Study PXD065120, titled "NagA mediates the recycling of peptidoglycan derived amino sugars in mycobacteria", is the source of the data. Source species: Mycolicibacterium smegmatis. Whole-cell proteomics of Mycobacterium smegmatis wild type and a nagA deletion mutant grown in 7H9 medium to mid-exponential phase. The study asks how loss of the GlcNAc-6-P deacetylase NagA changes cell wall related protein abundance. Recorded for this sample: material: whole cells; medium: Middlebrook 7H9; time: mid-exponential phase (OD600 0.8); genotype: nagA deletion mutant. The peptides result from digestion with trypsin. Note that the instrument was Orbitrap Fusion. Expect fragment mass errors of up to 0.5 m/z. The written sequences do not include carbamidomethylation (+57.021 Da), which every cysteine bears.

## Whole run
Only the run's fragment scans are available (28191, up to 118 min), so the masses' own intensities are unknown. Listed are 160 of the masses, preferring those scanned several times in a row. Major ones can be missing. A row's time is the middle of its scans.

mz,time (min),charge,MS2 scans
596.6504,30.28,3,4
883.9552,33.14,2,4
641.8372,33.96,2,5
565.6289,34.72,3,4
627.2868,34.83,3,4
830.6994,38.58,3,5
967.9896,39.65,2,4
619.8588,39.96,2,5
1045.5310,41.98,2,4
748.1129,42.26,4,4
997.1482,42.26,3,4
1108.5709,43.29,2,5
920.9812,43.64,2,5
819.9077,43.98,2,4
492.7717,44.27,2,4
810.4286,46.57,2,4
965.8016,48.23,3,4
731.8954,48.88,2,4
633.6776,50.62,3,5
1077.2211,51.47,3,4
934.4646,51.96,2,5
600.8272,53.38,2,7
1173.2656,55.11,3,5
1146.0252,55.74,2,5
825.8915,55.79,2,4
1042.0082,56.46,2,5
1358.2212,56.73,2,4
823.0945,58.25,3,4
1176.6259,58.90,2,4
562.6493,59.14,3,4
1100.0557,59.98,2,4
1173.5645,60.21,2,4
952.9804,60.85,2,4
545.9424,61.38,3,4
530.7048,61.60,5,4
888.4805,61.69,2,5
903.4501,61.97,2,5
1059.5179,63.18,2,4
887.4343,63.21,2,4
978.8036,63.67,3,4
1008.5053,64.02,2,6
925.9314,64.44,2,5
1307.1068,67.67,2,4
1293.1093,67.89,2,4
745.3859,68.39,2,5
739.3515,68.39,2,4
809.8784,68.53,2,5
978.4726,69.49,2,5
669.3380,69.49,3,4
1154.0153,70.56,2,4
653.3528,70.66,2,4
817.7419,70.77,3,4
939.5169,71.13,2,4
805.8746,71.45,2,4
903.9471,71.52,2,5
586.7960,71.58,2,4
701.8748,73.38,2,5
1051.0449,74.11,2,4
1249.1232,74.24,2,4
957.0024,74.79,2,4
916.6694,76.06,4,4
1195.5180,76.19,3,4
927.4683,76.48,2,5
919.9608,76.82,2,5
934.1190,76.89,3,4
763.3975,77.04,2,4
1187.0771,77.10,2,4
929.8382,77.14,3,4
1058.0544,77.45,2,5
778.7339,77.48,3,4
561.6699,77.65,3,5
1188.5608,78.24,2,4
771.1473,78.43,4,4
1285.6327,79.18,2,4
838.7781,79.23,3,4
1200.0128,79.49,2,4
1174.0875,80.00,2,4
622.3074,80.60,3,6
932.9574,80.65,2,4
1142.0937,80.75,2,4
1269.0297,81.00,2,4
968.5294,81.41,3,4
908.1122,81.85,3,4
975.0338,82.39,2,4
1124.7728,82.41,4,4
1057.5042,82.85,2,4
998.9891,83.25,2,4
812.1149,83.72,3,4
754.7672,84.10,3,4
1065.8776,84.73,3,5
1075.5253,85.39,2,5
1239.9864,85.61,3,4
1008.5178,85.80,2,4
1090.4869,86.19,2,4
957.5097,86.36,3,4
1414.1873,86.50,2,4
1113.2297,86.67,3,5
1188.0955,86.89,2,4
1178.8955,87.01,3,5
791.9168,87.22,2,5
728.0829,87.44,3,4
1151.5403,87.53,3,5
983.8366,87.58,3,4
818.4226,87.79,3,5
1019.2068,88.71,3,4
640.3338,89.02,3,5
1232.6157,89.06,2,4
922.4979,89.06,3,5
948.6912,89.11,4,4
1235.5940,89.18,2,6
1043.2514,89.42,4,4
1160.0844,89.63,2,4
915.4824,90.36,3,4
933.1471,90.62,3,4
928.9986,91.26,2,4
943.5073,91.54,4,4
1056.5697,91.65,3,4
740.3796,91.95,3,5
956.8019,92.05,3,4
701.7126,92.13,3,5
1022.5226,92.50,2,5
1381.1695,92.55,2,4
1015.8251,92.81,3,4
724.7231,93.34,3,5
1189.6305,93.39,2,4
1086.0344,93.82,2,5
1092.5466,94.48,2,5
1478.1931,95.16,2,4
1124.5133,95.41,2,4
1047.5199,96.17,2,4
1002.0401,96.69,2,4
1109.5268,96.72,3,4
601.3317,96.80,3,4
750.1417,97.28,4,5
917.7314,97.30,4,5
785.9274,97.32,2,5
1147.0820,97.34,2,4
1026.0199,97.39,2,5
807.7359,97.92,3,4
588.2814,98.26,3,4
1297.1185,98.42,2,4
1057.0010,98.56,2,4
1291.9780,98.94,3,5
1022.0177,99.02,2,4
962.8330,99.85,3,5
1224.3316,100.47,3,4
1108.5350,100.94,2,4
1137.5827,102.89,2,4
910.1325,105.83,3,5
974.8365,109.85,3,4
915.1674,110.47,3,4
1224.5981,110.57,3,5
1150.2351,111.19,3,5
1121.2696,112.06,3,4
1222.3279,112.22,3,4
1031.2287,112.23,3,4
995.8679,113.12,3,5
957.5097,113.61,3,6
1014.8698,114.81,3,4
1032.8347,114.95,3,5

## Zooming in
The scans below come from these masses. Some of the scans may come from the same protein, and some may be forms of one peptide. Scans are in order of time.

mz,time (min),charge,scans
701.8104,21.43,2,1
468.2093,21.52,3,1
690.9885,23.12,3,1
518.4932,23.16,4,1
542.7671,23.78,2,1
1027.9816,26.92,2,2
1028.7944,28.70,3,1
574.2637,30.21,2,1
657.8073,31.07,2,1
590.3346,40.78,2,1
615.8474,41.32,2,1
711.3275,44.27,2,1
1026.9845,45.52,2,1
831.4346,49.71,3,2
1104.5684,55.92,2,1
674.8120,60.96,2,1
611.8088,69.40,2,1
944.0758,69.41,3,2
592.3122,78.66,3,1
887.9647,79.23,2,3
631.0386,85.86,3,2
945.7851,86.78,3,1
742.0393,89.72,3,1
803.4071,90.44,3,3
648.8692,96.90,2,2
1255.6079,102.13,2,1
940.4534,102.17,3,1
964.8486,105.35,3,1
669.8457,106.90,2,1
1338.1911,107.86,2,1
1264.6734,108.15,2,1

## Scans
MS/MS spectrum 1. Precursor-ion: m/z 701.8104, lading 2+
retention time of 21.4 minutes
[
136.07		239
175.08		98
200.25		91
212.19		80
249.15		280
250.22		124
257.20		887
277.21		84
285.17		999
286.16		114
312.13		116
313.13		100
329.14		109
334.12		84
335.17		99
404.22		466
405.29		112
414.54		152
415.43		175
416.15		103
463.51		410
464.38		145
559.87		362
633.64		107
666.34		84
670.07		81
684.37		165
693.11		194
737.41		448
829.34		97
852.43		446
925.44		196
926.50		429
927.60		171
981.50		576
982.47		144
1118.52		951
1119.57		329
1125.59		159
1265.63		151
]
Hits:
- HFHEDGYTSPGR | 99%
From: Aspartyl/glutamyl-tRNA(Asn/Gln) amidotransferase subunit B (gatB, A0QUX1)
Marked peaks: [(136.07, "imm Y"), (175.08, "y1"), (257.20, "a2"), (285.17, "b2"), (312.13, "y3-NH3"), (329.14, "y3"), (404.22, "b3-H2O"), (405.29, "b3-H2O isotope"), (416.15, "y4"), (559.87, "y10 2+"), (633.64, "y11 2+"), (666.34, "b5"), (693.11, "precursor-H2O 2+"), (737.41, "y7"), (852.43, "y8"), (981.50, "y9"), (982.47, "y9 isotope"), (1118.52, "y10"), (1119.57, "y10 isotope"), (1265.63, "y11")]

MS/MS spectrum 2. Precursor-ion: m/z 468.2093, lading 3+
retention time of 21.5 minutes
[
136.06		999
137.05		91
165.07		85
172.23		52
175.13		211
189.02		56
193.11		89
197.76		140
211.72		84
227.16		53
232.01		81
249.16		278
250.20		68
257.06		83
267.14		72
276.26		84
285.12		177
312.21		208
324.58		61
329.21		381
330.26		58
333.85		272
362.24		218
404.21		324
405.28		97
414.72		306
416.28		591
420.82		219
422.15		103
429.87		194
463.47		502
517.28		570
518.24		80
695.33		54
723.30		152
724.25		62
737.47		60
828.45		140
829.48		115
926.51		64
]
The same neutral mass as scan 1, at another charge and at about the same time. The peaks in common include that scan's b2, y1, y3, y4 and y7.
Hits:
- HFHEDGYTSPGR | 99%
From: Aspartyl/glutamyl-tRNA(Asn/Gln) amidotransferase subunit B (gatB, A0QUX1)
Marked peaks: [(136.06, "imm Y"), (165.07, "y3 2+"), (175.13, "y1"), (211.72, "b3 2+"), (232.01, "y2"), (257.06, "a2"), (267.14, "b2-H2O"), (276.26, "b4 2+"), (285.12, "b2"), (312.21, "y3-NH3"), (329.21, "y3"), (333.85, "b5 2+"), (362.24, "b6 2+"), (404.21, "b3-H2O"), (405.28, "b3-H2O isotope"), (416.28, "y4"), (422.15, "b3"), (517.28, "y5"), (518.24, "y5 isotope"), (695.33, "a6"), (723.30, "b6"), (724.25, "b6 isotope"), (737.47, "y7")]

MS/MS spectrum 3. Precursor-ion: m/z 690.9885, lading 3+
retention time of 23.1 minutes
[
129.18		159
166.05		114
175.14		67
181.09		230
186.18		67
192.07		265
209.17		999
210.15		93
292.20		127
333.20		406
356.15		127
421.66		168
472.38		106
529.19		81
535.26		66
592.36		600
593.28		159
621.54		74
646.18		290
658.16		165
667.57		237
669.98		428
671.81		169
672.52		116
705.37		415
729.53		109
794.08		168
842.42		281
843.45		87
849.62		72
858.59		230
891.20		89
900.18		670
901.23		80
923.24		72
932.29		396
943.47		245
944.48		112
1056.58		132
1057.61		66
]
Hits:
- AHM[+15.9949]EEDTGKLTHLGSDTGR | 99%
From: Aspartyl/glutamyl-tRNA(Asn/Gln) amidotransferase subunit B (gatB, A0QUX1)
Marked peaks: [(175.14, "y1"), (181.09, "a2"), (209.17, "b2"), (333.20, "y3"), (356.15, "b3"), (421.66, "y8 2+"), (472.38, "y9 2+"), (529.19, "y10 2+"), (535.26, "y5"), (592.36, "y6"), (593.28, "y6 isotope"), (621.54, "y12 2+"), (667.57, "y18 3+"), (671.81, "y13 2+"), (705.37, "y7"), (729.53, "y14 2+"), (794.08, "y15 2+"), (842.42, "y8"), (843.45, "y8 isotope"), (849.62, "y16-H2O 2+"), (858.59, "y16 2+"), (932.29, "y17 2+"), (943.47, "y9"), (944.48, "y9 isotope"), (1056.58, "y10"), (1057.61, "y10 isotope")]

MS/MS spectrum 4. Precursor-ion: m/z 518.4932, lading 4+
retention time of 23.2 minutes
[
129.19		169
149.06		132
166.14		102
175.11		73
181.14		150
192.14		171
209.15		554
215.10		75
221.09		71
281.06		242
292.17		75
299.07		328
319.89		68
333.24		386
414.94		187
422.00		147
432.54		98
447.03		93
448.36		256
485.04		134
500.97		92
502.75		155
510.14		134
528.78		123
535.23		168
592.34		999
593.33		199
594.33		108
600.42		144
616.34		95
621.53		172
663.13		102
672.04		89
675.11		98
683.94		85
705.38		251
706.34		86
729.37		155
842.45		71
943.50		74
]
Same neutral mass as scan 3, at another charge and at about the same time. The peaks in common include that scan's y6, y7, y8, y8 2+, y9, y10 2+, y12 2+ and y13 2+.
Hits:
- AHM[+15.9949]EEDTGKLTHLGSDTGR | 99%
From: Aspartyl/glutamyl-tRNA(Asn/Gln) amidotransferase subunit B (gatB, A0QUX1)
Marked peaks: [(175.11, "y1"), (181.14, "a2"), (209.15, "b2"), (215.10, "y2-NH3"), (333.24, "y3"), (414.94, "y12 3+"), (422.00, "y8 2+"), (448.36, "y4 or y13 3+"), (528.78, "y10 2+"), (535.23, "y5"), (592.34, "y6"), (593.33, "y6 isotope"), (621.53, "y12 2+"), (663.13, "y13-H2O 2+"), (672.04, "y13 2+"), (683.94, "b12 2+"), (705.38, "y7"), (706.34, "y7 isotope"), (729.37, "b6 or y14 2+"), (842.45, "y8"), (943.50, "y9")]

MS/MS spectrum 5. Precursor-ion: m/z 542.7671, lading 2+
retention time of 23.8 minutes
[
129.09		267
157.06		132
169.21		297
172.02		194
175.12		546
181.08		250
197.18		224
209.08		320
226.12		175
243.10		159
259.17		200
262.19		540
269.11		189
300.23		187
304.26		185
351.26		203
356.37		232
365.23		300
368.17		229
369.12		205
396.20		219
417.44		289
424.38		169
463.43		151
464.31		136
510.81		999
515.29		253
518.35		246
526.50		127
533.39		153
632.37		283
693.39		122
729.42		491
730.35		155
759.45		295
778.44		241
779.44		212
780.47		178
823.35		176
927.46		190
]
Hits:
- EPEPNTIER | 99%
From: Acyl-CoA thioesterase (MSMEI_6047, I7FUC6)
Marked peaks: [(157.06, "y1-H2O"), (175.12, "y1"), (209.08, "b2-H2O"), (304.26, "y2"), (356.37, "y6-H2O 2+ or b3"), (365.23, "y6 2+"), (518.35, "y4"), (632.37, "y5"), (729.42, "y6"), (730.35, "y6 isotope")]

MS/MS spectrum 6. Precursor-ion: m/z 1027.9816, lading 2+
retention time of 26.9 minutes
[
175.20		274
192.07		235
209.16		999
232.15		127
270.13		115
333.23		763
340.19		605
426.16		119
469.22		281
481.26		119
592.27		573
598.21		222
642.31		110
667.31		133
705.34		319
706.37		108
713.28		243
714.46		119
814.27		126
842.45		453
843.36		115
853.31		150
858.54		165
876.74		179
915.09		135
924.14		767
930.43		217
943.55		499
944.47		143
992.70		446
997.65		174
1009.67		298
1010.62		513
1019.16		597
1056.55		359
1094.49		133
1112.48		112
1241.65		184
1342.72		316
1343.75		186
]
Against scan 3, the neutral mass is about 16.00 Da lighter. Shared peaks include scan 3's y1, y3, y6, y7, y8, y9, y10 and y16 2+. Moved by the same mass, divided by the ion's charge: that scan's b3 to 340.19, y17 2+ to 924.14.
Hits:
- AHMEEDTGKLTHLGSDTGR | 99%
From: Aspartyl/glutamyl-tRNA(Asn/Gln) amidotransferase subunit B (gatB, A0QUX1)
Marked peaks: [(175.20, "y1"), (192.07, "b2-NH3"), (209.16, "b2"), (232.15, "y2"), (333.23, "y3"), (340.19, "b3"), (469.22, "b4"), (592.27, "y6"), (598.21, "b5"), (705.34, "y7"), (706.37, "y7 isotope"), (713.28, "b6"), (714.46, "b6 isotope"), (814.27, "b7"), (842.45, "y8"), (853.31, "b8-H2O"), (858.54, "y16 2+"), (915.09, "y17-H2O 2+"), (924.14, "y17 2+"), (943.55, "y9"), (944.47, "y9 isotope"), (992.70, "y18 2+"), (1019.16, "precursor-H2O 2+"), (1056.55, "y10"), (1094.49, "b10-H2O"), (1112.48, "b10"), (1241.65, "y12"), (1342.72, "y13"), (1343.75, "y13 isotope")]

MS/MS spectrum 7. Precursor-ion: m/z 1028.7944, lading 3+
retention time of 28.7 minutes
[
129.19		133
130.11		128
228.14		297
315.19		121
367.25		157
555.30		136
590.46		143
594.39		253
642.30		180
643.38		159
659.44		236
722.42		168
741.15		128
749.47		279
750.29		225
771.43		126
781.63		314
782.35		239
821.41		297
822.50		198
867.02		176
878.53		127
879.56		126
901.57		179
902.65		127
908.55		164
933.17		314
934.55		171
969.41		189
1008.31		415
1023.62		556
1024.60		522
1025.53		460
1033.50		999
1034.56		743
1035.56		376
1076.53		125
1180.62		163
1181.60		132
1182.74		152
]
Hits:
- VQATGHQVIWQCDPM[+15.9949]HGNTHESSTGYK | 99%
From: Phospho-2-dehydro-3-deoxyheptonate aldolase AroG (aroG, A0R033)
Marked peaks: [(129.19, "y1-H2O"), (228.14, "b2"), (367.25, "y3"), (555.30, "y5"), (594.39, "b6"), (642.30, "y6"), (659.44, "y12 2+"), (722.42, "b7"), (771.43, "y7"), (781.63, "y14 2+"), (821.41, "b8"), (822.50, "b8 isotope"), (908.55, "y8"), (934.55, "b9"), (1180.62, "y11"), (1181.60, "y11 isotope")]

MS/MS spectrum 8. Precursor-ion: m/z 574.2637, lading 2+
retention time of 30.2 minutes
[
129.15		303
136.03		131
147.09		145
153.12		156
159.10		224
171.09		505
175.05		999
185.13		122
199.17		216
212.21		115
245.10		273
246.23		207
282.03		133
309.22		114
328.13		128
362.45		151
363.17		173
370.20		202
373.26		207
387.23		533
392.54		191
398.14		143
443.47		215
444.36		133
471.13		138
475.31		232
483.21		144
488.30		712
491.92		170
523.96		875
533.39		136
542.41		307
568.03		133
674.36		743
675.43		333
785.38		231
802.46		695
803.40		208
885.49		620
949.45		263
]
Hits:
- TPM[+15.9949]QWTPDR | 99%
From: Trehalose synthase/amylase TreS (treS, A0R6E0)
Marked peaks: [(159.10, "imm W"), (171.09, "a2"), (175.05, "y1"), (199.17, "b2"), (328.13, "b3-H2O"), (370.20, "y3-NH3"), (387.23, "y3"), (475.31, "y7 2+"), (488.30, "y4"), (523.96, "y8 2+"), (674.36, "y5"), (675.43, "y5 isotope"), (785.38, "y6-NH3"), (802.46, "y6"), (803.40, "y6 isotope"), (949.45, "y7")]

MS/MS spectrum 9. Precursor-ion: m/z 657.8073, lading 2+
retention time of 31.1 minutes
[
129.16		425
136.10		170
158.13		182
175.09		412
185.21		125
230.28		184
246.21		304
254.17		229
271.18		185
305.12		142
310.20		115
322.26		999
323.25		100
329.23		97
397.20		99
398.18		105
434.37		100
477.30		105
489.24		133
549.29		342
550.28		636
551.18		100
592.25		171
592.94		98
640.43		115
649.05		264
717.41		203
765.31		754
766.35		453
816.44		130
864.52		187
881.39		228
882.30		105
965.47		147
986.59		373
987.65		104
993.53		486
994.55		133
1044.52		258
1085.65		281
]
Hits:
- GGRYDTDVEFR | 99%
From: Acyl-CoA thioesterase (MSMEI_6047, I7FUC6)
Marked peaks: [(136.10, "imm Y"), (158.13, "y1-NH3"), (175.09, "y1"), (254.17, "b3-NH3"), (271.18, "b3"), (305.12, "y2-NH3"), (322.26, "y2"), (434.37, "b4"), (549.29, "b5"), (550.28, "y4"), (551.18, "y4 isotope"), (649.05, "precursor-H2O 2+"), (765.31, "b7"), (881.39, "y7"), (882.30, "y7 isotope"), (965.47, "a9"), (993.53, "b9"), (994.55, "b9 isotope"), (1044.52, "y8")]

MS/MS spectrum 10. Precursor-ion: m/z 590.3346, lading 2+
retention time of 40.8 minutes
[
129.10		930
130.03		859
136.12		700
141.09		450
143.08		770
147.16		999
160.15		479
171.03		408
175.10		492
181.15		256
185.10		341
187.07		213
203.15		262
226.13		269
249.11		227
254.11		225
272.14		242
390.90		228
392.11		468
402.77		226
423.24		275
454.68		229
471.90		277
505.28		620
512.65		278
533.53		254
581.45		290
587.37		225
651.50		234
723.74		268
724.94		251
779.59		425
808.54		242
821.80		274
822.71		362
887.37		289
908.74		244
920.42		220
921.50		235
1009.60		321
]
Hits:
- GLTEKLDYIK | 99%
From: Trehalose synthase/amylase TreS (treS, A0R6E0)
Marked peaks: [(129.10, "y1-H2O"), (136.12, "imm Y"), (143.08, "a2"), (147.16, "y1"), (171.03, "b2"), (254.11, "b3-H2O"), (272.14, "b3"), (423.24, "y3"), (454.68, "y7 2+"), (505.28, "y8 2+"), (581.45, "precursor-H2O 2+"), (651.50, "y5"), (779.59, "y6"), (908.74, "y7"), (920.42, "b8"), (1009.60, "y8")]

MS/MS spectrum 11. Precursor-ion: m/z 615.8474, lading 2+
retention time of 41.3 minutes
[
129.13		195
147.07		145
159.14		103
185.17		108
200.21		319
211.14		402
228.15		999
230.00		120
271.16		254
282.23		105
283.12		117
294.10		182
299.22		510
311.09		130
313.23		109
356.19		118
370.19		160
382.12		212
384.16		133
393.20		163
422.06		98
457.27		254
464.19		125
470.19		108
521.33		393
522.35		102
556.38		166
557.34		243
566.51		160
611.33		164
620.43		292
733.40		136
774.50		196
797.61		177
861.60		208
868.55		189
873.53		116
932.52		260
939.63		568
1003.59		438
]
Hits:
- VQAAGAIVGAVM[+15.9949]K | 99%
From: Aspartyl/glutamyl-tRNA(Asn/Gln) amidotransferase subunit B (gatB, A0QUX1)
Marked peaks: [(129.13, "y1-H2O"), (147.07, "y1"), (200.21, "a2"), (211.14, "b2-NH3"), (228.15, "b2"), (271.16, "a3"), (282.23, "b3-NH3"), (294.10, "y2"), (299.22, "b3"), (370.19, "b4"), (393.20, "y3"), (464.19, "y4"), (521.33, "y5"), (522.35, "y5 isotope"), (566.51, "y12 2+"), (611.33, "b7"), (620.43, "y6"), (733.40, "y7"), (861.60, "y9"), (932.52, "y10"), (1003.59, "y11")]

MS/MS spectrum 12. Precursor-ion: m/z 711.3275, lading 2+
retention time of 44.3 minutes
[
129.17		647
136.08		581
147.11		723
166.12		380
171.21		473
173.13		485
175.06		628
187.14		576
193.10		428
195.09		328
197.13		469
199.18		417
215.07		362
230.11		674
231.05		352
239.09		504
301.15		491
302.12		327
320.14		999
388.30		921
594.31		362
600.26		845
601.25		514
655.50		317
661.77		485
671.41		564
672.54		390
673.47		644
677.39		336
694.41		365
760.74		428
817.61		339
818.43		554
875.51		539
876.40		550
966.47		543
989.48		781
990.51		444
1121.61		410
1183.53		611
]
Hits:
- GDM[+15.9949]INGFAPDAAAR | 99%
From: Phospho-2-dehydro-3-deoxyheptonate aldolase AroG (aroG, A0R033)
Marked peaks: [(173.13, "b2"), (175.06, "y1"), (320.14, "b3"), (388.30, "y4"), (600.26, "y6"), (671.41, "y7"), (818.43, "y8"), (875.51, "y9"), (989.48, "y10"), (990.51, "y10 isotope")]

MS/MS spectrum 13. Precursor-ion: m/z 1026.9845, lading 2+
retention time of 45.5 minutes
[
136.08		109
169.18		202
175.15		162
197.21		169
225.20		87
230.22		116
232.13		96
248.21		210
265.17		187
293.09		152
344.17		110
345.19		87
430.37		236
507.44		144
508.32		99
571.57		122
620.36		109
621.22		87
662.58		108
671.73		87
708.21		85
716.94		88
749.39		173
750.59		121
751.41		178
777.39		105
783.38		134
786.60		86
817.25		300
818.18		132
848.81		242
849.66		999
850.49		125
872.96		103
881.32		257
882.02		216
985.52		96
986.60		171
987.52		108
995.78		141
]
Hits:
- YEPVM[+15.9949]GM[+15.9949]EVHVELSTATK | 90%
From: Aspartyl/glutamyl-tRNA(Asn/Gln) amidotransferase subunit B (gatB, A0QUX1)
Marked peaks: [(230.22, "y2-H2O"), (248.21, "y2"), (265.17, "a2"), (293.09, "b2"), (507.44, "y5"), (620.36, "y6"), (749.39, "y7"), (817.25, "b14 2+"), (985.52, "y9")]

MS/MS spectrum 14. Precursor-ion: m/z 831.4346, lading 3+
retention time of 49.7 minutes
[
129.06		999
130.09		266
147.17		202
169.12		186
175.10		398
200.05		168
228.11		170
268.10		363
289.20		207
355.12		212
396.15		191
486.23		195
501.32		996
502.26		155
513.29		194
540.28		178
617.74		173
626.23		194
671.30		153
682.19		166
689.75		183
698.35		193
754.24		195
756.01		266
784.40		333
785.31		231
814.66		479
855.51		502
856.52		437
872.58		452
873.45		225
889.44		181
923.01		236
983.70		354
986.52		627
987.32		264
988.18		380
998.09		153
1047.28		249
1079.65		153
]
Hits:
- QRLDSALAKPAVQQPSWDPDAAK | 99%
From: Phospho-2-dehydro-3-deoxyheptonate aldolase AroG (aroG, A0R033)
Marked peaks: [(129.06, "y1-H2O"), (147.17, "y1"), (289.20, "y3"), (501.32, "y5"), (502.26, "y5 isotope"), (513.29, "b4"), (671.30, "b6 or y12 2+"), (689.75, "b13 2+"), (754.24, "b14 2+"), (784.40, "b7"), (855.51, "b8"), (889.44, "y8"), (983.70, "b9"), (986.52, "y9"), (987.32, "y9 isotope")]

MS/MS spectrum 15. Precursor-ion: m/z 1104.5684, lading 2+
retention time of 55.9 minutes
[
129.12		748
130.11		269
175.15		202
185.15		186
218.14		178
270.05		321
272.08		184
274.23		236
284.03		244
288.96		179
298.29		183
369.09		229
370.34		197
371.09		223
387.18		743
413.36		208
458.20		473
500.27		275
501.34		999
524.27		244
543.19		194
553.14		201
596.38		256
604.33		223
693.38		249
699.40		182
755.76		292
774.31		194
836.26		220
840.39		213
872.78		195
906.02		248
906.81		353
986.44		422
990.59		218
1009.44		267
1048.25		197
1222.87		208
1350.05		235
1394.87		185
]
Compared with scan 14, the neutral mass is about 284.16 Da lighter. Recurring here: that scan's y3, y5 and y9. Shifted by that mass: scan 14's b7 to 500.27 (b5 here), b9 to 699.40 (b7 here).
Hits:
- LDSALAKPAVQQPSWDPDAAK | 90%
From: Phospho-2-dehydro-3-deoxyheptonate aldolase AroG (aroG, A0R033)
Marked peaks: [(129.12, "y1-H2O"), (218.14, "y2"), (272.08, "y3-NH3"), (288.96, "y3"), (298.29, "b3-H2O"), (369.09, "b4-H2O"), (387.18, "b4"), (500.27, "b5"), (501.34, "y5"), (543.19, "a6"), (553.14, "b6-H2O"), (699.40, "b7"), (755.76, "y14 2+"), (986.44, "y9"), (990.59, "y19 2+"), (1048.25, "y20 2+"), (1222.87, "b12")]

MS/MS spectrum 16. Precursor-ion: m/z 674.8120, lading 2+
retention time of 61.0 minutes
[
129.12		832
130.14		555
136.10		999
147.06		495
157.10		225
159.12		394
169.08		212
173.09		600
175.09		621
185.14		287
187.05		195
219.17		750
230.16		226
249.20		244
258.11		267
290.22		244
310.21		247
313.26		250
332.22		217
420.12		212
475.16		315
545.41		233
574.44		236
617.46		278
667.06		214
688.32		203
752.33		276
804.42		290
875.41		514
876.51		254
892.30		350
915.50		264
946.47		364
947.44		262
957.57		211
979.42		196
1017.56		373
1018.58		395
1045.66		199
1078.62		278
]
Hits:
- DGGYDIRDFYK | 90%
From: Trehalose synthase/amylase TreS (treS, A0R6E0)
Marked peaks: [(129.12, "y1-H2O"), (136.10, "imm Y"), (147.06, "y1"), (173.09, "b2"), (230.16, "b3"), (310.21, "y2"), (617.46, "y10 2+"), (892.30, "b8")]

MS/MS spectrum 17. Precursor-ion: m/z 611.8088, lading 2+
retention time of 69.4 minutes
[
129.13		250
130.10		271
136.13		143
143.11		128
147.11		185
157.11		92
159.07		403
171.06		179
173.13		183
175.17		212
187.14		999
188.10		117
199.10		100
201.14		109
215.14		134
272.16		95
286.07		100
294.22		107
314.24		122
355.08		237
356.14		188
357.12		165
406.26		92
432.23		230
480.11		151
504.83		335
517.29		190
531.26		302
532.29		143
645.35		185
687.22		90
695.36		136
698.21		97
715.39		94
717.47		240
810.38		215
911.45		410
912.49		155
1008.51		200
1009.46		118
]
Hits:
- TLPTDTNWFK | 99%
From: Trehalose synthase/amylase TreS (treS, A0R6E0)
Marked peaks: [(129.13, "y1-H2O"), (130.10, "y1-NH3"), (147.11, "y1"), (159.07, "imm W"), (187.14, "a2"), (215.14, "b2"), (294.22, "y2 or b3-H2O"), (504.83, "y8 2+"), (695.36, "y5"), (715.39, "a7"), (810.38, "y6"), (911.45, "y7"), (912.49, "y7 isotope"), (1008.51, "y8"), (1009.46, "y8 isotope")]

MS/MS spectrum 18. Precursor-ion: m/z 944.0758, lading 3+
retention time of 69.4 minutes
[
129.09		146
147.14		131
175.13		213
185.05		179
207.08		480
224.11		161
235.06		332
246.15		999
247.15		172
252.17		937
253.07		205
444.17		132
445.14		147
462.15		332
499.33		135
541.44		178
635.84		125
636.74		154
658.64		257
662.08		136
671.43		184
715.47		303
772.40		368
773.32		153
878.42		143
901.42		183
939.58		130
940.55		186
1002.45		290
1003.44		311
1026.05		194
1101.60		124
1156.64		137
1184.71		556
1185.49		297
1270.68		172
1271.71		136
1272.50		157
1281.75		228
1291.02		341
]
Hits:
- HNPDGPYGDFYVWSDTSDRYPDAR | 60%
From: Trehalose synthase/amylase TreS (treS, A0R6E0), if the peptide is right
Marked peaks: [(175.13, "y1"), (224.11, "a2"), (235.06, "b2-NH3"), (246.15, "y2"), (252.17, "b2"), (939.58, "y15 2+")]

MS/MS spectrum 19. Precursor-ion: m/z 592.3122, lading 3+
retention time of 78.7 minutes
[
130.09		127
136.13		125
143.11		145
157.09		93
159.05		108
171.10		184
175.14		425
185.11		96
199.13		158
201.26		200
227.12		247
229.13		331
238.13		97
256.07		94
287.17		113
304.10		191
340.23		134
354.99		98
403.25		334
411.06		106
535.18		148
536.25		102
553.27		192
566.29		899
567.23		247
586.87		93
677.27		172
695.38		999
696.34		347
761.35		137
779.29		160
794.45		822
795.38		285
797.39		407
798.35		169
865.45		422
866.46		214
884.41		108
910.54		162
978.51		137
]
Hits:
- LGPTTTPELAVEYVER | 99%
From: Phospho-2-dehydro-3-deoxyheptonate aldolase AroG (aroG, A0R033)
Marked peaks: [(136.13, "imm Y"), (143.11, "a2"), (157.09, "y1-H2O"), (171.10, "b2"), (175.14, "y1"), (287.17, "y2-NH3"), (304.10, "y2"), (403.25, "y3"), (553.27, "b6-H2O"), (566.29, "y4"), (567.23, "y4 isotope"), (695.38, "y5"), (696.34, "y5 isotope"), (794.45, "y6"), (795.38, "y6 isotope"), (797.39, "b8"), (798.35, "b8 isotope"), (865.45, "y7"), (866.46, "y7 isotope"), (910.54, "b9"), (978.51, "y8")]

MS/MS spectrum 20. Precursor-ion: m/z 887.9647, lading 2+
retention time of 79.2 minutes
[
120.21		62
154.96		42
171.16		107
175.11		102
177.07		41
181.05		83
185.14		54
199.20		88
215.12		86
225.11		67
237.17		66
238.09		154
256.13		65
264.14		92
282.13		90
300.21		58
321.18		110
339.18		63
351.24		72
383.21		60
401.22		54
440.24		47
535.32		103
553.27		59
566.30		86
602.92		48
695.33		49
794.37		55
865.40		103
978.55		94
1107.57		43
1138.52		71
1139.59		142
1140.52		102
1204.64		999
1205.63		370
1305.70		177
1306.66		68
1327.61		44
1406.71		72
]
The same neutral mass as scan 19, in a different charge state. Recurring here: that scan's b2, y1, y4, y5, y6, y7 and y8.
Hits:
- LGPTTTPELAVEYVER | 99%
From: Phospho-2-dehydro-3-deoxyheptonate aldolase AroG (aroG, A0R033)
Marked peaks: [(171.16, "b2"), (175.11, "y1"), (351.24, "b4-H2O"), (553.27, "b6-H2O"), (566.30, "y4"), (602.92, "y10 2+"), (695.33, "y5"), (794.37, "y6"), (865.40, "y7"), (978.55, "y8"), (1107.57, "y9"), (1204.64, "y10"), (1205.63, "y10 isotope"), (1305.70, "y11"), (1306.66, "y11 isotope"), (1406.71, "y12")]

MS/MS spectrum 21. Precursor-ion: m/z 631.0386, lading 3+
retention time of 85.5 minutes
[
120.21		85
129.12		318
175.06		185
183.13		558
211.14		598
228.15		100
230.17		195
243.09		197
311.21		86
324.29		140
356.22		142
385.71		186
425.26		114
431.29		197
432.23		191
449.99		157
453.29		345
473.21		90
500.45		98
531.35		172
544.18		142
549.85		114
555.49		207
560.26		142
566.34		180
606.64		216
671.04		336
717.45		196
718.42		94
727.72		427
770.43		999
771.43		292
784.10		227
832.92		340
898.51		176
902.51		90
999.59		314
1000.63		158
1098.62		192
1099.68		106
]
Hits:
- AGVPLIEIVTKPIEGAGAR | 99%
From: Aspartyl/glutamyl-tRNA(Asn/Gln) amidotransferase subunit B (gatB, A0QUX1)
Marked peaks: [(129.12, "b2"), (175.06, "y1"), (228.15, "b3"), (356.22, "y4-H2O"), (385.71, "y8 2+"), (431.29, "y5"), (449.99, "y9 2+"), (500.45, "y10 2+"), (549.85, "y11 2+"), (555.49, "y16 3+"), (560.26, "y6"), (606.64, "y12 2+"), (671.04, "y13 2+"), (727.72, "y14 2+"), (770.43, "y8"), (771.43, "y8 isotope"), (784.10, "y15 2+"), (832.92, "y16 2+"), (898.51, "y9"), (999.59, "y10"), (1000.63, "y10 isotope"), (1098.62, "y11"), (1099.68, "y11 isotope")]

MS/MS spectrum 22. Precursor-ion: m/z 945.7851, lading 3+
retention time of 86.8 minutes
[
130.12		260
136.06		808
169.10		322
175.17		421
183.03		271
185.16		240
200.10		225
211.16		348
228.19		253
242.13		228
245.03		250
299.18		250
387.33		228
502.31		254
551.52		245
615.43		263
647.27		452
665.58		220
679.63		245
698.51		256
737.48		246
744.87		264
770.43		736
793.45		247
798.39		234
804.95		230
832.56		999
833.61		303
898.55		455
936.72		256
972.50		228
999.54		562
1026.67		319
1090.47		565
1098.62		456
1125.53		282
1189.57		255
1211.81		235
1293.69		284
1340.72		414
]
Hits:
- FFSHQPDLNYDNPAVQEAM[+15.9949]LDVLR | 90%
From: Trehalose synthase/amylase TreS (treS, A0R6E0)
Marked peaks: [(136.06, "imm Y"), (175.17, "y1"), (387.33, "y3"), (502.31, "y4"), (615.43, "y5"), (647.27, "b5"), (679.63, "y12 2+"), (972.50, "b8"), (1090.47, "y9"), (1189.57, "y10"), (1340.72, "y12-NH3")]

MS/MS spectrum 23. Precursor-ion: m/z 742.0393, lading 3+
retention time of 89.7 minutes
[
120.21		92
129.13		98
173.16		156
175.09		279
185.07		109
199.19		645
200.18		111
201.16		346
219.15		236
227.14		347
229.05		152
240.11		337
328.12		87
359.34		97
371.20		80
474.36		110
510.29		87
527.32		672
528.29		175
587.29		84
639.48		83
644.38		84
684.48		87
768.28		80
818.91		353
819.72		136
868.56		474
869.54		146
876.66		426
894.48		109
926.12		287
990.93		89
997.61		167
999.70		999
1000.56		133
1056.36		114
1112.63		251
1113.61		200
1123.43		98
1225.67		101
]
Hits:
- IIFVDTEESNWTFDPVRR | 99%
From: Trehalose synthase/amylase TreS (treS, A0R6E0)
Marked peaks: [(120.21, "imm F"), (175.09, "y1"), (199.19, "a2"), (227.14, "b2"), (474.36, "b8 2+"), (510.29, "y4-NH3"), (527.32, "y4"), (528.29, "y4 isotope"), (639.48, "y10 2+"), (768.28, "y12 2+"), (818.91, "y13 2+"), (876.66, "y14 2+"), (926.12, "y15 2+"), (999.70, "y16 2+"), (1056.36, "y17 2+")]

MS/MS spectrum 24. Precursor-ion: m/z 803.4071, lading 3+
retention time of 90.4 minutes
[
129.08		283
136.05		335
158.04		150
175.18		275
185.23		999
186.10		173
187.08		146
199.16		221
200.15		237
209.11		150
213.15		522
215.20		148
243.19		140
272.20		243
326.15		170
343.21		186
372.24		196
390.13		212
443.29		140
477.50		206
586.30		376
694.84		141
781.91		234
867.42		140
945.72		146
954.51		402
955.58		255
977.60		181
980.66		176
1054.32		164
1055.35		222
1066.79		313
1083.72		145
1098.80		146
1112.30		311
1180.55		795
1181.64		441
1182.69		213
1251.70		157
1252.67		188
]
Hits:
- VILEM[+15.9949]IASFHAPEPGVDWQPR | 99%
From: Acyl-CoA thioesterase (MSMEI_6047, I7FUC6)
Marked peaks: [(158.04, "y1-NH3"), (175.18, "y1"), (185.23, "a2"), (213.15, "b2"), (272.20, "y2"), (326.15, "b3"), (586.30, "y4"), (694.84, "y12 2+"), (954.51, "y8"), (955.58, "y8 isotope"), (977.60, "y17 2+"), (1083.72, "y9"), (1098.80, "y19 2+"), (1180.55, "y10"), (1181.64, "y10 isotope"), (1251.70, "y11")]

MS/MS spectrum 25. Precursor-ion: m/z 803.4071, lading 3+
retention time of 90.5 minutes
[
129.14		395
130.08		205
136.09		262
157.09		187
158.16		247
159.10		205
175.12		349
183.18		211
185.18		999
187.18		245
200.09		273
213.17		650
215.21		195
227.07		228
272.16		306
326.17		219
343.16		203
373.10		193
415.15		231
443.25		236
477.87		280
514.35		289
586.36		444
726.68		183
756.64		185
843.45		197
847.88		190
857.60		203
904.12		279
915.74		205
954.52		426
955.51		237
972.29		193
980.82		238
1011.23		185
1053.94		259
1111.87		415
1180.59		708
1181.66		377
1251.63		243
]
The same precursor as scan 24 and at about the same time. Recurring here: scan 24's b2, b3, y1, y2, y4, y8, y10 and y11.
Hits:
- VILEM[+15.9949]IASFHAPEPGVDWQPR | 99%
From: Acyl-CoA thioesterase (MSMEI_6047, I7FUC6)
Marked peaks: [(157.09, "y1-H2O"), (158.16, "y1-NH3"), (159.10, "imm W"), (175.12, "y1"), (185.18, "a2"), (213.17, "b2"), (272.16, "y2"), (326.17, "b3"), (477.87, "y8 2+"), (586.36, "y4"), (847.88, "y15 2+"), (857.60, "y7"), (904.12, "y16 2+"), (954.52, "y8"), (955.51, "y8 isotope"), (1180.59, "y10"), (1181.66, "y10 isotope"), (1251.63, "y11")]

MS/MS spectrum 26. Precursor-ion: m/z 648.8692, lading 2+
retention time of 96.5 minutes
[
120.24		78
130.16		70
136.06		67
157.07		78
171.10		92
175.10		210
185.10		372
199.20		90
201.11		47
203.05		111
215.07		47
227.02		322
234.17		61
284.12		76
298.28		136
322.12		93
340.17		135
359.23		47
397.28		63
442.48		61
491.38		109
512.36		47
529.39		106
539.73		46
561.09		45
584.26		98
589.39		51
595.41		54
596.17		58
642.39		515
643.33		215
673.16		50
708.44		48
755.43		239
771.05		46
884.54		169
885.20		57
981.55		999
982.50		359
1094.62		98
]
Hits:
- TTIPELPWLAR | 99%
From: Aspartyl/glutamyl-tRNA(Asn/Gln) amidotransferase subunit B (gatB, A0QUX1)
Marked peaks: [(157.07, "y1-H2O"), (175.10, "y1 or a2"), (185.10, "b2-H2O"), (203.05, "b2"), (298.28, "b3-H2O"), (322.12, "y5 2+"), (359.23, "y3"), (491.38, "y8 2+"), (589.39, "y10-H2O 2+"), (642.39, "y5"), (643.33, "y5 isotope"), (755.43, "y6"), (884.54, "y7"), (981.55, "y8"), (982.50, "y8 isotope"), (1094.62, "y9")]

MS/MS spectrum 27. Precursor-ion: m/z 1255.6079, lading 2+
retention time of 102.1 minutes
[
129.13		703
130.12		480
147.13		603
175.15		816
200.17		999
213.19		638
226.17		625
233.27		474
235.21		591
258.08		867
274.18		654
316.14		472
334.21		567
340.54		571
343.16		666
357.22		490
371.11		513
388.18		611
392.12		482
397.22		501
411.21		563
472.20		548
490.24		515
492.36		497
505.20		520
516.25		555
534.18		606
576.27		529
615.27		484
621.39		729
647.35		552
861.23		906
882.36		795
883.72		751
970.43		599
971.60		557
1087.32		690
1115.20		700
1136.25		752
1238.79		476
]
Hits:
- LEFDAAVPKDPEIDFSDAFEVR | 90%
From: Acyl-CoA thioesterase (MSMEI_6047, I7FUC6)
Marked peaks: [(175.15, "y1"), (274.18, "y2"), (505.20, "b4"), (576.27, "b5"), (621.39, "y5"), (647.35, "b6"), (970.43, "y8")]

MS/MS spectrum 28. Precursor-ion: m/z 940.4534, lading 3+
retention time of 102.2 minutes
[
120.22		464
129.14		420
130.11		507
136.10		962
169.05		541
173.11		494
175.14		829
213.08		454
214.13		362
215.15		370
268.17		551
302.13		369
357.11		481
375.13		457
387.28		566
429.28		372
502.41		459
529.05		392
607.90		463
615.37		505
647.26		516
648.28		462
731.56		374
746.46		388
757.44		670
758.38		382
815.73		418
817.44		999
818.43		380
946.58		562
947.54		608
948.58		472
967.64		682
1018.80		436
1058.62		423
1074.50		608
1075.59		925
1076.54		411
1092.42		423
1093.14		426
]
Compared with scan 22, this peptide measures about 16.00 Da lighter. Shared peaks include that scan's b5, y1, y3, y4 and y5. Moved by the same mass: scan 22's y9 to 1074.50.
Hits:
- FFSHQPDLNYDNPAVQEAMLDVLR | 90%
From: Trehalose synthase/amylase TreS (treS, A0R6E0)
Marked peaks: [(120.22, "imm F"), (136.10, "imm Y"), (175.14, "y1"), (387.28, "y3"), (502.41, "y4"), (615.37, "y5"), (647.26, "b5"), (746.46, "y6"), (817.44, "y7"), (818.43, "y7 isotope"), (946.58, "y8"), (1074.50, "y9")]

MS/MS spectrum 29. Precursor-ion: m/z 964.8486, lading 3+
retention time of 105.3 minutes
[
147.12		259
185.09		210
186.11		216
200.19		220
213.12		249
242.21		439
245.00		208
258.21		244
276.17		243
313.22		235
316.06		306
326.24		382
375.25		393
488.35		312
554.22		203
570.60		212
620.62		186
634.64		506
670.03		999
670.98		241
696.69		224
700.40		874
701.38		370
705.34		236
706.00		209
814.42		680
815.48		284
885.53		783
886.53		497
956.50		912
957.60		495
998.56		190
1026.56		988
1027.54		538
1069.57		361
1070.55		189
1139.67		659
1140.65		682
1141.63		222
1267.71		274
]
Hits:
- GLALVRDDSVIQAAVDEALAANPDIVEK | 99%
From: Aspartyl/glutamyl-tRNA(Asn/Gln) amidotransferase subunit B (gatB, A0QUX1)
Marked peaks: [(147.12, "y1"), (242.21, "b3"), (245.00, "y4 2+"), (258.21, "y2-H2O"), (276.17, "y2"), (375.25, "y3"), (488.35, "y4"), (570.60, "b11 2+"), (634.64, "b12 2+"), (670.03, "b13 2+"), (696.69, "b14-H2O 2+"), (700.40, "y6"), (701.38, "y6 isotope"), (705.34, "b14 2+"), (814.42, "y7"), (815.48, "y7 isotope"), (885.53, "y8"), (886.53, "y8 isotope"), (956.50, "y9"), (957.60, "y9 isotope"), (998.56, "a10"), (1026.56, "b10"), (1027.54, "b10 isotope"), (1069.57, "y10"), (1070.55, "y10 isotope"), (1139.67, "b11"), (1140.65, "y11"), (1141.63, "y11 isotope"), (1267.71, "b12")]

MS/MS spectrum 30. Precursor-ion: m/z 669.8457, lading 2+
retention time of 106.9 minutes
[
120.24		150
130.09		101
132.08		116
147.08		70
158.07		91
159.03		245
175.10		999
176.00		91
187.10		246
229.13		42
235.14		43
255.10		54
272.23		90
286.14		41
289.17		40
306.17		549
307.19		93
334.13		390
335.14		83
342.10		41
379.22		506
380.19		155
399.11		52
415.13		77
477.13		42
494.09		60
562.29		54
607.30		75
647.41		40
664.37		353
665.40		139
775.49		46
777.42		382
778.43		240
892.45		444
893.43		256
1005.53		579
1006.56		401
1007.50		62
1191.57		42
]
Hits:
- FWLDLGIDGFR | 99%
From: Trehalose synthase/amylase TreS (treS, A0R6E0)
Marked peaks: [(158.07, "y1-NH3"), (159.03, "imm W"), (175.10, "y1"), (306.17, "a2"), (334.13, "b2"), (379.22, "y3"), (380.19, "y3 isotope"), (477.13, "y4-NH3"), (494.09, "y4"), (562.29, "b4"), (607.30, "y5"), (664.37, "y6"), (665.40, "y6 isotope"), (777.42, "y7"), (778.43, "y7 isotope"), (892.45, "y8"), (893.43, "y8 isotope"), (1005.53, "y9"), (1006.56, "y9 isotope"), (1191.57, "y10")]

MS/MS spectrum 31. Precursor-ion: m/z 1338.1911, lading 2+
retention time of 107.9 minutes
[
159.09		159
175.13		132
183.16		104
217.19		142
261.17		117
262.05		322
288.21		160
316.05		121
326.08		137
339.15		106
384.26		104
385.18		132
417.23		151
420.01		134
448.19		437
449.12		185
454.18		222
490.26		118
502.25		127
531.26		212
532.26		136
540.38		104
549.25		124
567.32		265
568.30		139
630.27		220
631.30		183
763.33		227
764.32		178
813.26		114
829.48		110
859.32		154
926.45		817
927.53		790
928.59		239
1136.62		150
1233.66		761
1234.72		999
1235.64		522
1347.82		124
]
Hits:
- M[+15.9949]NWTVDIPIDQLPPLPPLSDELR | 99%
From: Phospho-2-dehydro-3-deoxyheptonate aldolase AroG (aroG, A0R033)
Marked peaks: [(159.09, "imm W"), (175.13, "y1"), (262.05, "b2"), (288.21, "y2"), (417.23, "y3"), (420.01, "a3"), (448.19, "b3"), (531.26, "b4-H2O"), (549.25, "b4"), (630.27, "b5-H2O"), (763.33, "b6"), (829.48, "y7"), (859.32, "b7-NH3"), (926.45, "y8"), (1136.62, "y10"), (1233.66, "y11")]

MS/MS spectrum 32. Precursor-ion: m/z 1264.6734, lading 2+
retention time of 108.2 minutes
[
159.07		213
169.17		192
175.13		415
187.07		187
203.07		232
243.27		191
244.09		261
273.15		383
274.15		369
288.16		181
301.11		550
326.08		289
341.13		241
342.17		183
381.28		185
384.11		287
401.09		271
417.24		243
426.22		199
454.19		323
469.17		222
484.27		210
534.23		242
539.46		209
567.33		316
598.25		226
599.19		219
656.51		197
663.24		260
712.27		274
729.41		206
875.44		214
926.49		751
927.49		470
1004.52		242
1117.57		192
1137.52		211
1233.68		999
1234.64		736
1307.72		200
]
Against scan 31, the neutral mass is about 147.04 Da lighter. Shared peaks include scan 31's y1, y2, y3, y8 and y11. Shifted by that mass: that scan's b3 to 301.11 (b2 here).
Hits:
- NWTVDIPIDQLPPLPPLSDELR | 90%
From: Phospho-2-dehydro-3-deoxyheptonate aldolase AroG (aroG, A0R033)
Marked peaks: [(159.07, "imm W"), (175.13, "y1"), (273.15, "a2"), (288.16, "y2"), (301.11, "b2"), (384.11, "b3-H2O"), (417.24, "y3"), (484.27, "b4-NH3"), (598.25, "b5-H2O"), (712.27, "b6-NH3"), (729.41, "b6"), (926.49, "y8"), (927.49, "y8 isotope"), (1233.68, "y11"), (1234.64, "y11 isotope")]

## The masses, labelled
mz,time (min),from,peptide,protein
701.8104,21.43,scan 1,HFHEDGYTSPGR,gatB
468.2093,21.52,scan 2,HFHEDGYTSPGR,gatB
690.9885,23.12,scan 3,AHM[+15.9949]EEDTGKLTHLGSDTGR,gatB
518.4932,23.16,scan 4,AHM[+15.9949]EEDTGKLTHLGSDTGR,gatB
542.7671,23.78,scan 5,EPEPNTIER,Acyl-CoA thioesterase (I7FUC6)
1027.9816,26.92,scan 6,AHMEEDTGKLTHLGSDTGR,gatB
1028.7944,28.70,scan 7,VQATGHQVIWQCDPM[+15.9949]HGNTHESSTGYK,aroG
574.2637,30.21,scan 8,TPM[+15.9949]QWTPDR,treS
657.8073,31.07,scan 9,GGRYDTDVEFR,Acyl-CoA thioesterase (I7FUC6)
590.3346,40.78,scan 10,GLTEKLDYIK,treS
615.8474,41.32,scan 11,VQAAGAIVGAVM[+15.9949]K,gatB
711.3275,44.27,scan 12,GDM[+15.9949]INGFAPDAAAR,aroG
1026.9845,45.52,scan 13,YEPVM[+15.9949]GM[+15.9949]EVHVELSTATK,gatB
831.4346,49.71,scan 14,QRLDSALAKPAVQQPSWDPDAAK,aroG
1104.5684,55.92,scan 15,LDSALAKPAVQQPSWDPDAAK,aroG
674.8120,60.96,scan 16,DGGYDIRDFYK,treS
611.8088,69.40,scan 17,TLPTDTNWFK,treS
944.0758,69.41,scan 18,HNPDGPYGDFYVWSDTSDRYPDAR (uncertain),"treS, if the peptide is right"
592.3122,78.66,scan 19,LGPTTTPELAVEYVER,aroG
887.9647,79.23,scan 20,LGPTTTPELAVEYVER,aroG
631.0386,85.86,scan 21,AGVPLIEIVTKPIEGAGAR,gatB
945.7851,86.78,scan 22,FFSHQPDLNYDNPAVQEAM[+15.9949]LDVLR,treS
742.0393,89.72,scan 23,IIFVDTEESNWTFDPVRR,treS
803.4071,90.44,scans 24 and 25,VILEM[+15.9949]IASFHAPEPGVDWQPR,Acyl-CoA thioesterase (I7FUC6)
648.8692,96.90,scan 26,TTIPELPWLAR,gatB
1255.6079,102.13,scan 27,LEFDAAVPKDPEIDFSDAFEVR,Acyl-CoA thioesterase (I7FUC6)
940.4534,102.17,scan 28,FFSHQPDLNYDNPAVQEAMLDVLR,treS
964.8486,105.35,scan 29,GLALVRDDSVIQAAVDEALAANPDIVEK,gatB
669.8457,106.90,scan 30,FWLDLGIDGFR,treS
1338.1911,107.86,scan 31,M[+15.9949]NWTVDIPIDQLPPLPPLSDELR,aroG
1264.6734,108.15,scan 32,NWTVDIPIDQLPPLPPLSDELR,aroG

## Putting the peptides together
- Scans 1, 2, 3, 4, 6, 11, 13, 21, 26 and 29: 7 peptides of Aspartyl/glutamyl-tRNA(Asn/Gln) amidotransferase subunit B (gatB, A0QUX1). These scans cover residues 19-36, 138-156, 170-188, 277-288, 319-329, 436-463 and 469-481 of its 503 residues.
- Scans 5, 9, 24, 25 and 27: 4 peptides of Acyl-CoA thioesterase (MSMEI_6047, I7FUC6). These scans cover residues 24-32, 66-76, 99-119 and 124-145 of its 265 residues.
- Scans 7, 12, 14, 15, 19, 20, 31 and 32: 7 peptides of Phospho-2-dehydro-3-deoxyheptonate aldolase AroG (aroG, A0R033). These scans cover residues 1-46, 149-162, 309-324 and 356-382 of its 464 residues.
- Scans 8, 10, 16, 17, 22, 23, 28 and 30: 7 peptides of Trehalose synthase/amylase TreS (treS, A0R6E0). These scans cover residues 28-37, 62-71, 90-100, 170-187, 194-228 and 426-434 of its 593 residues. Scan 18 may belong here too.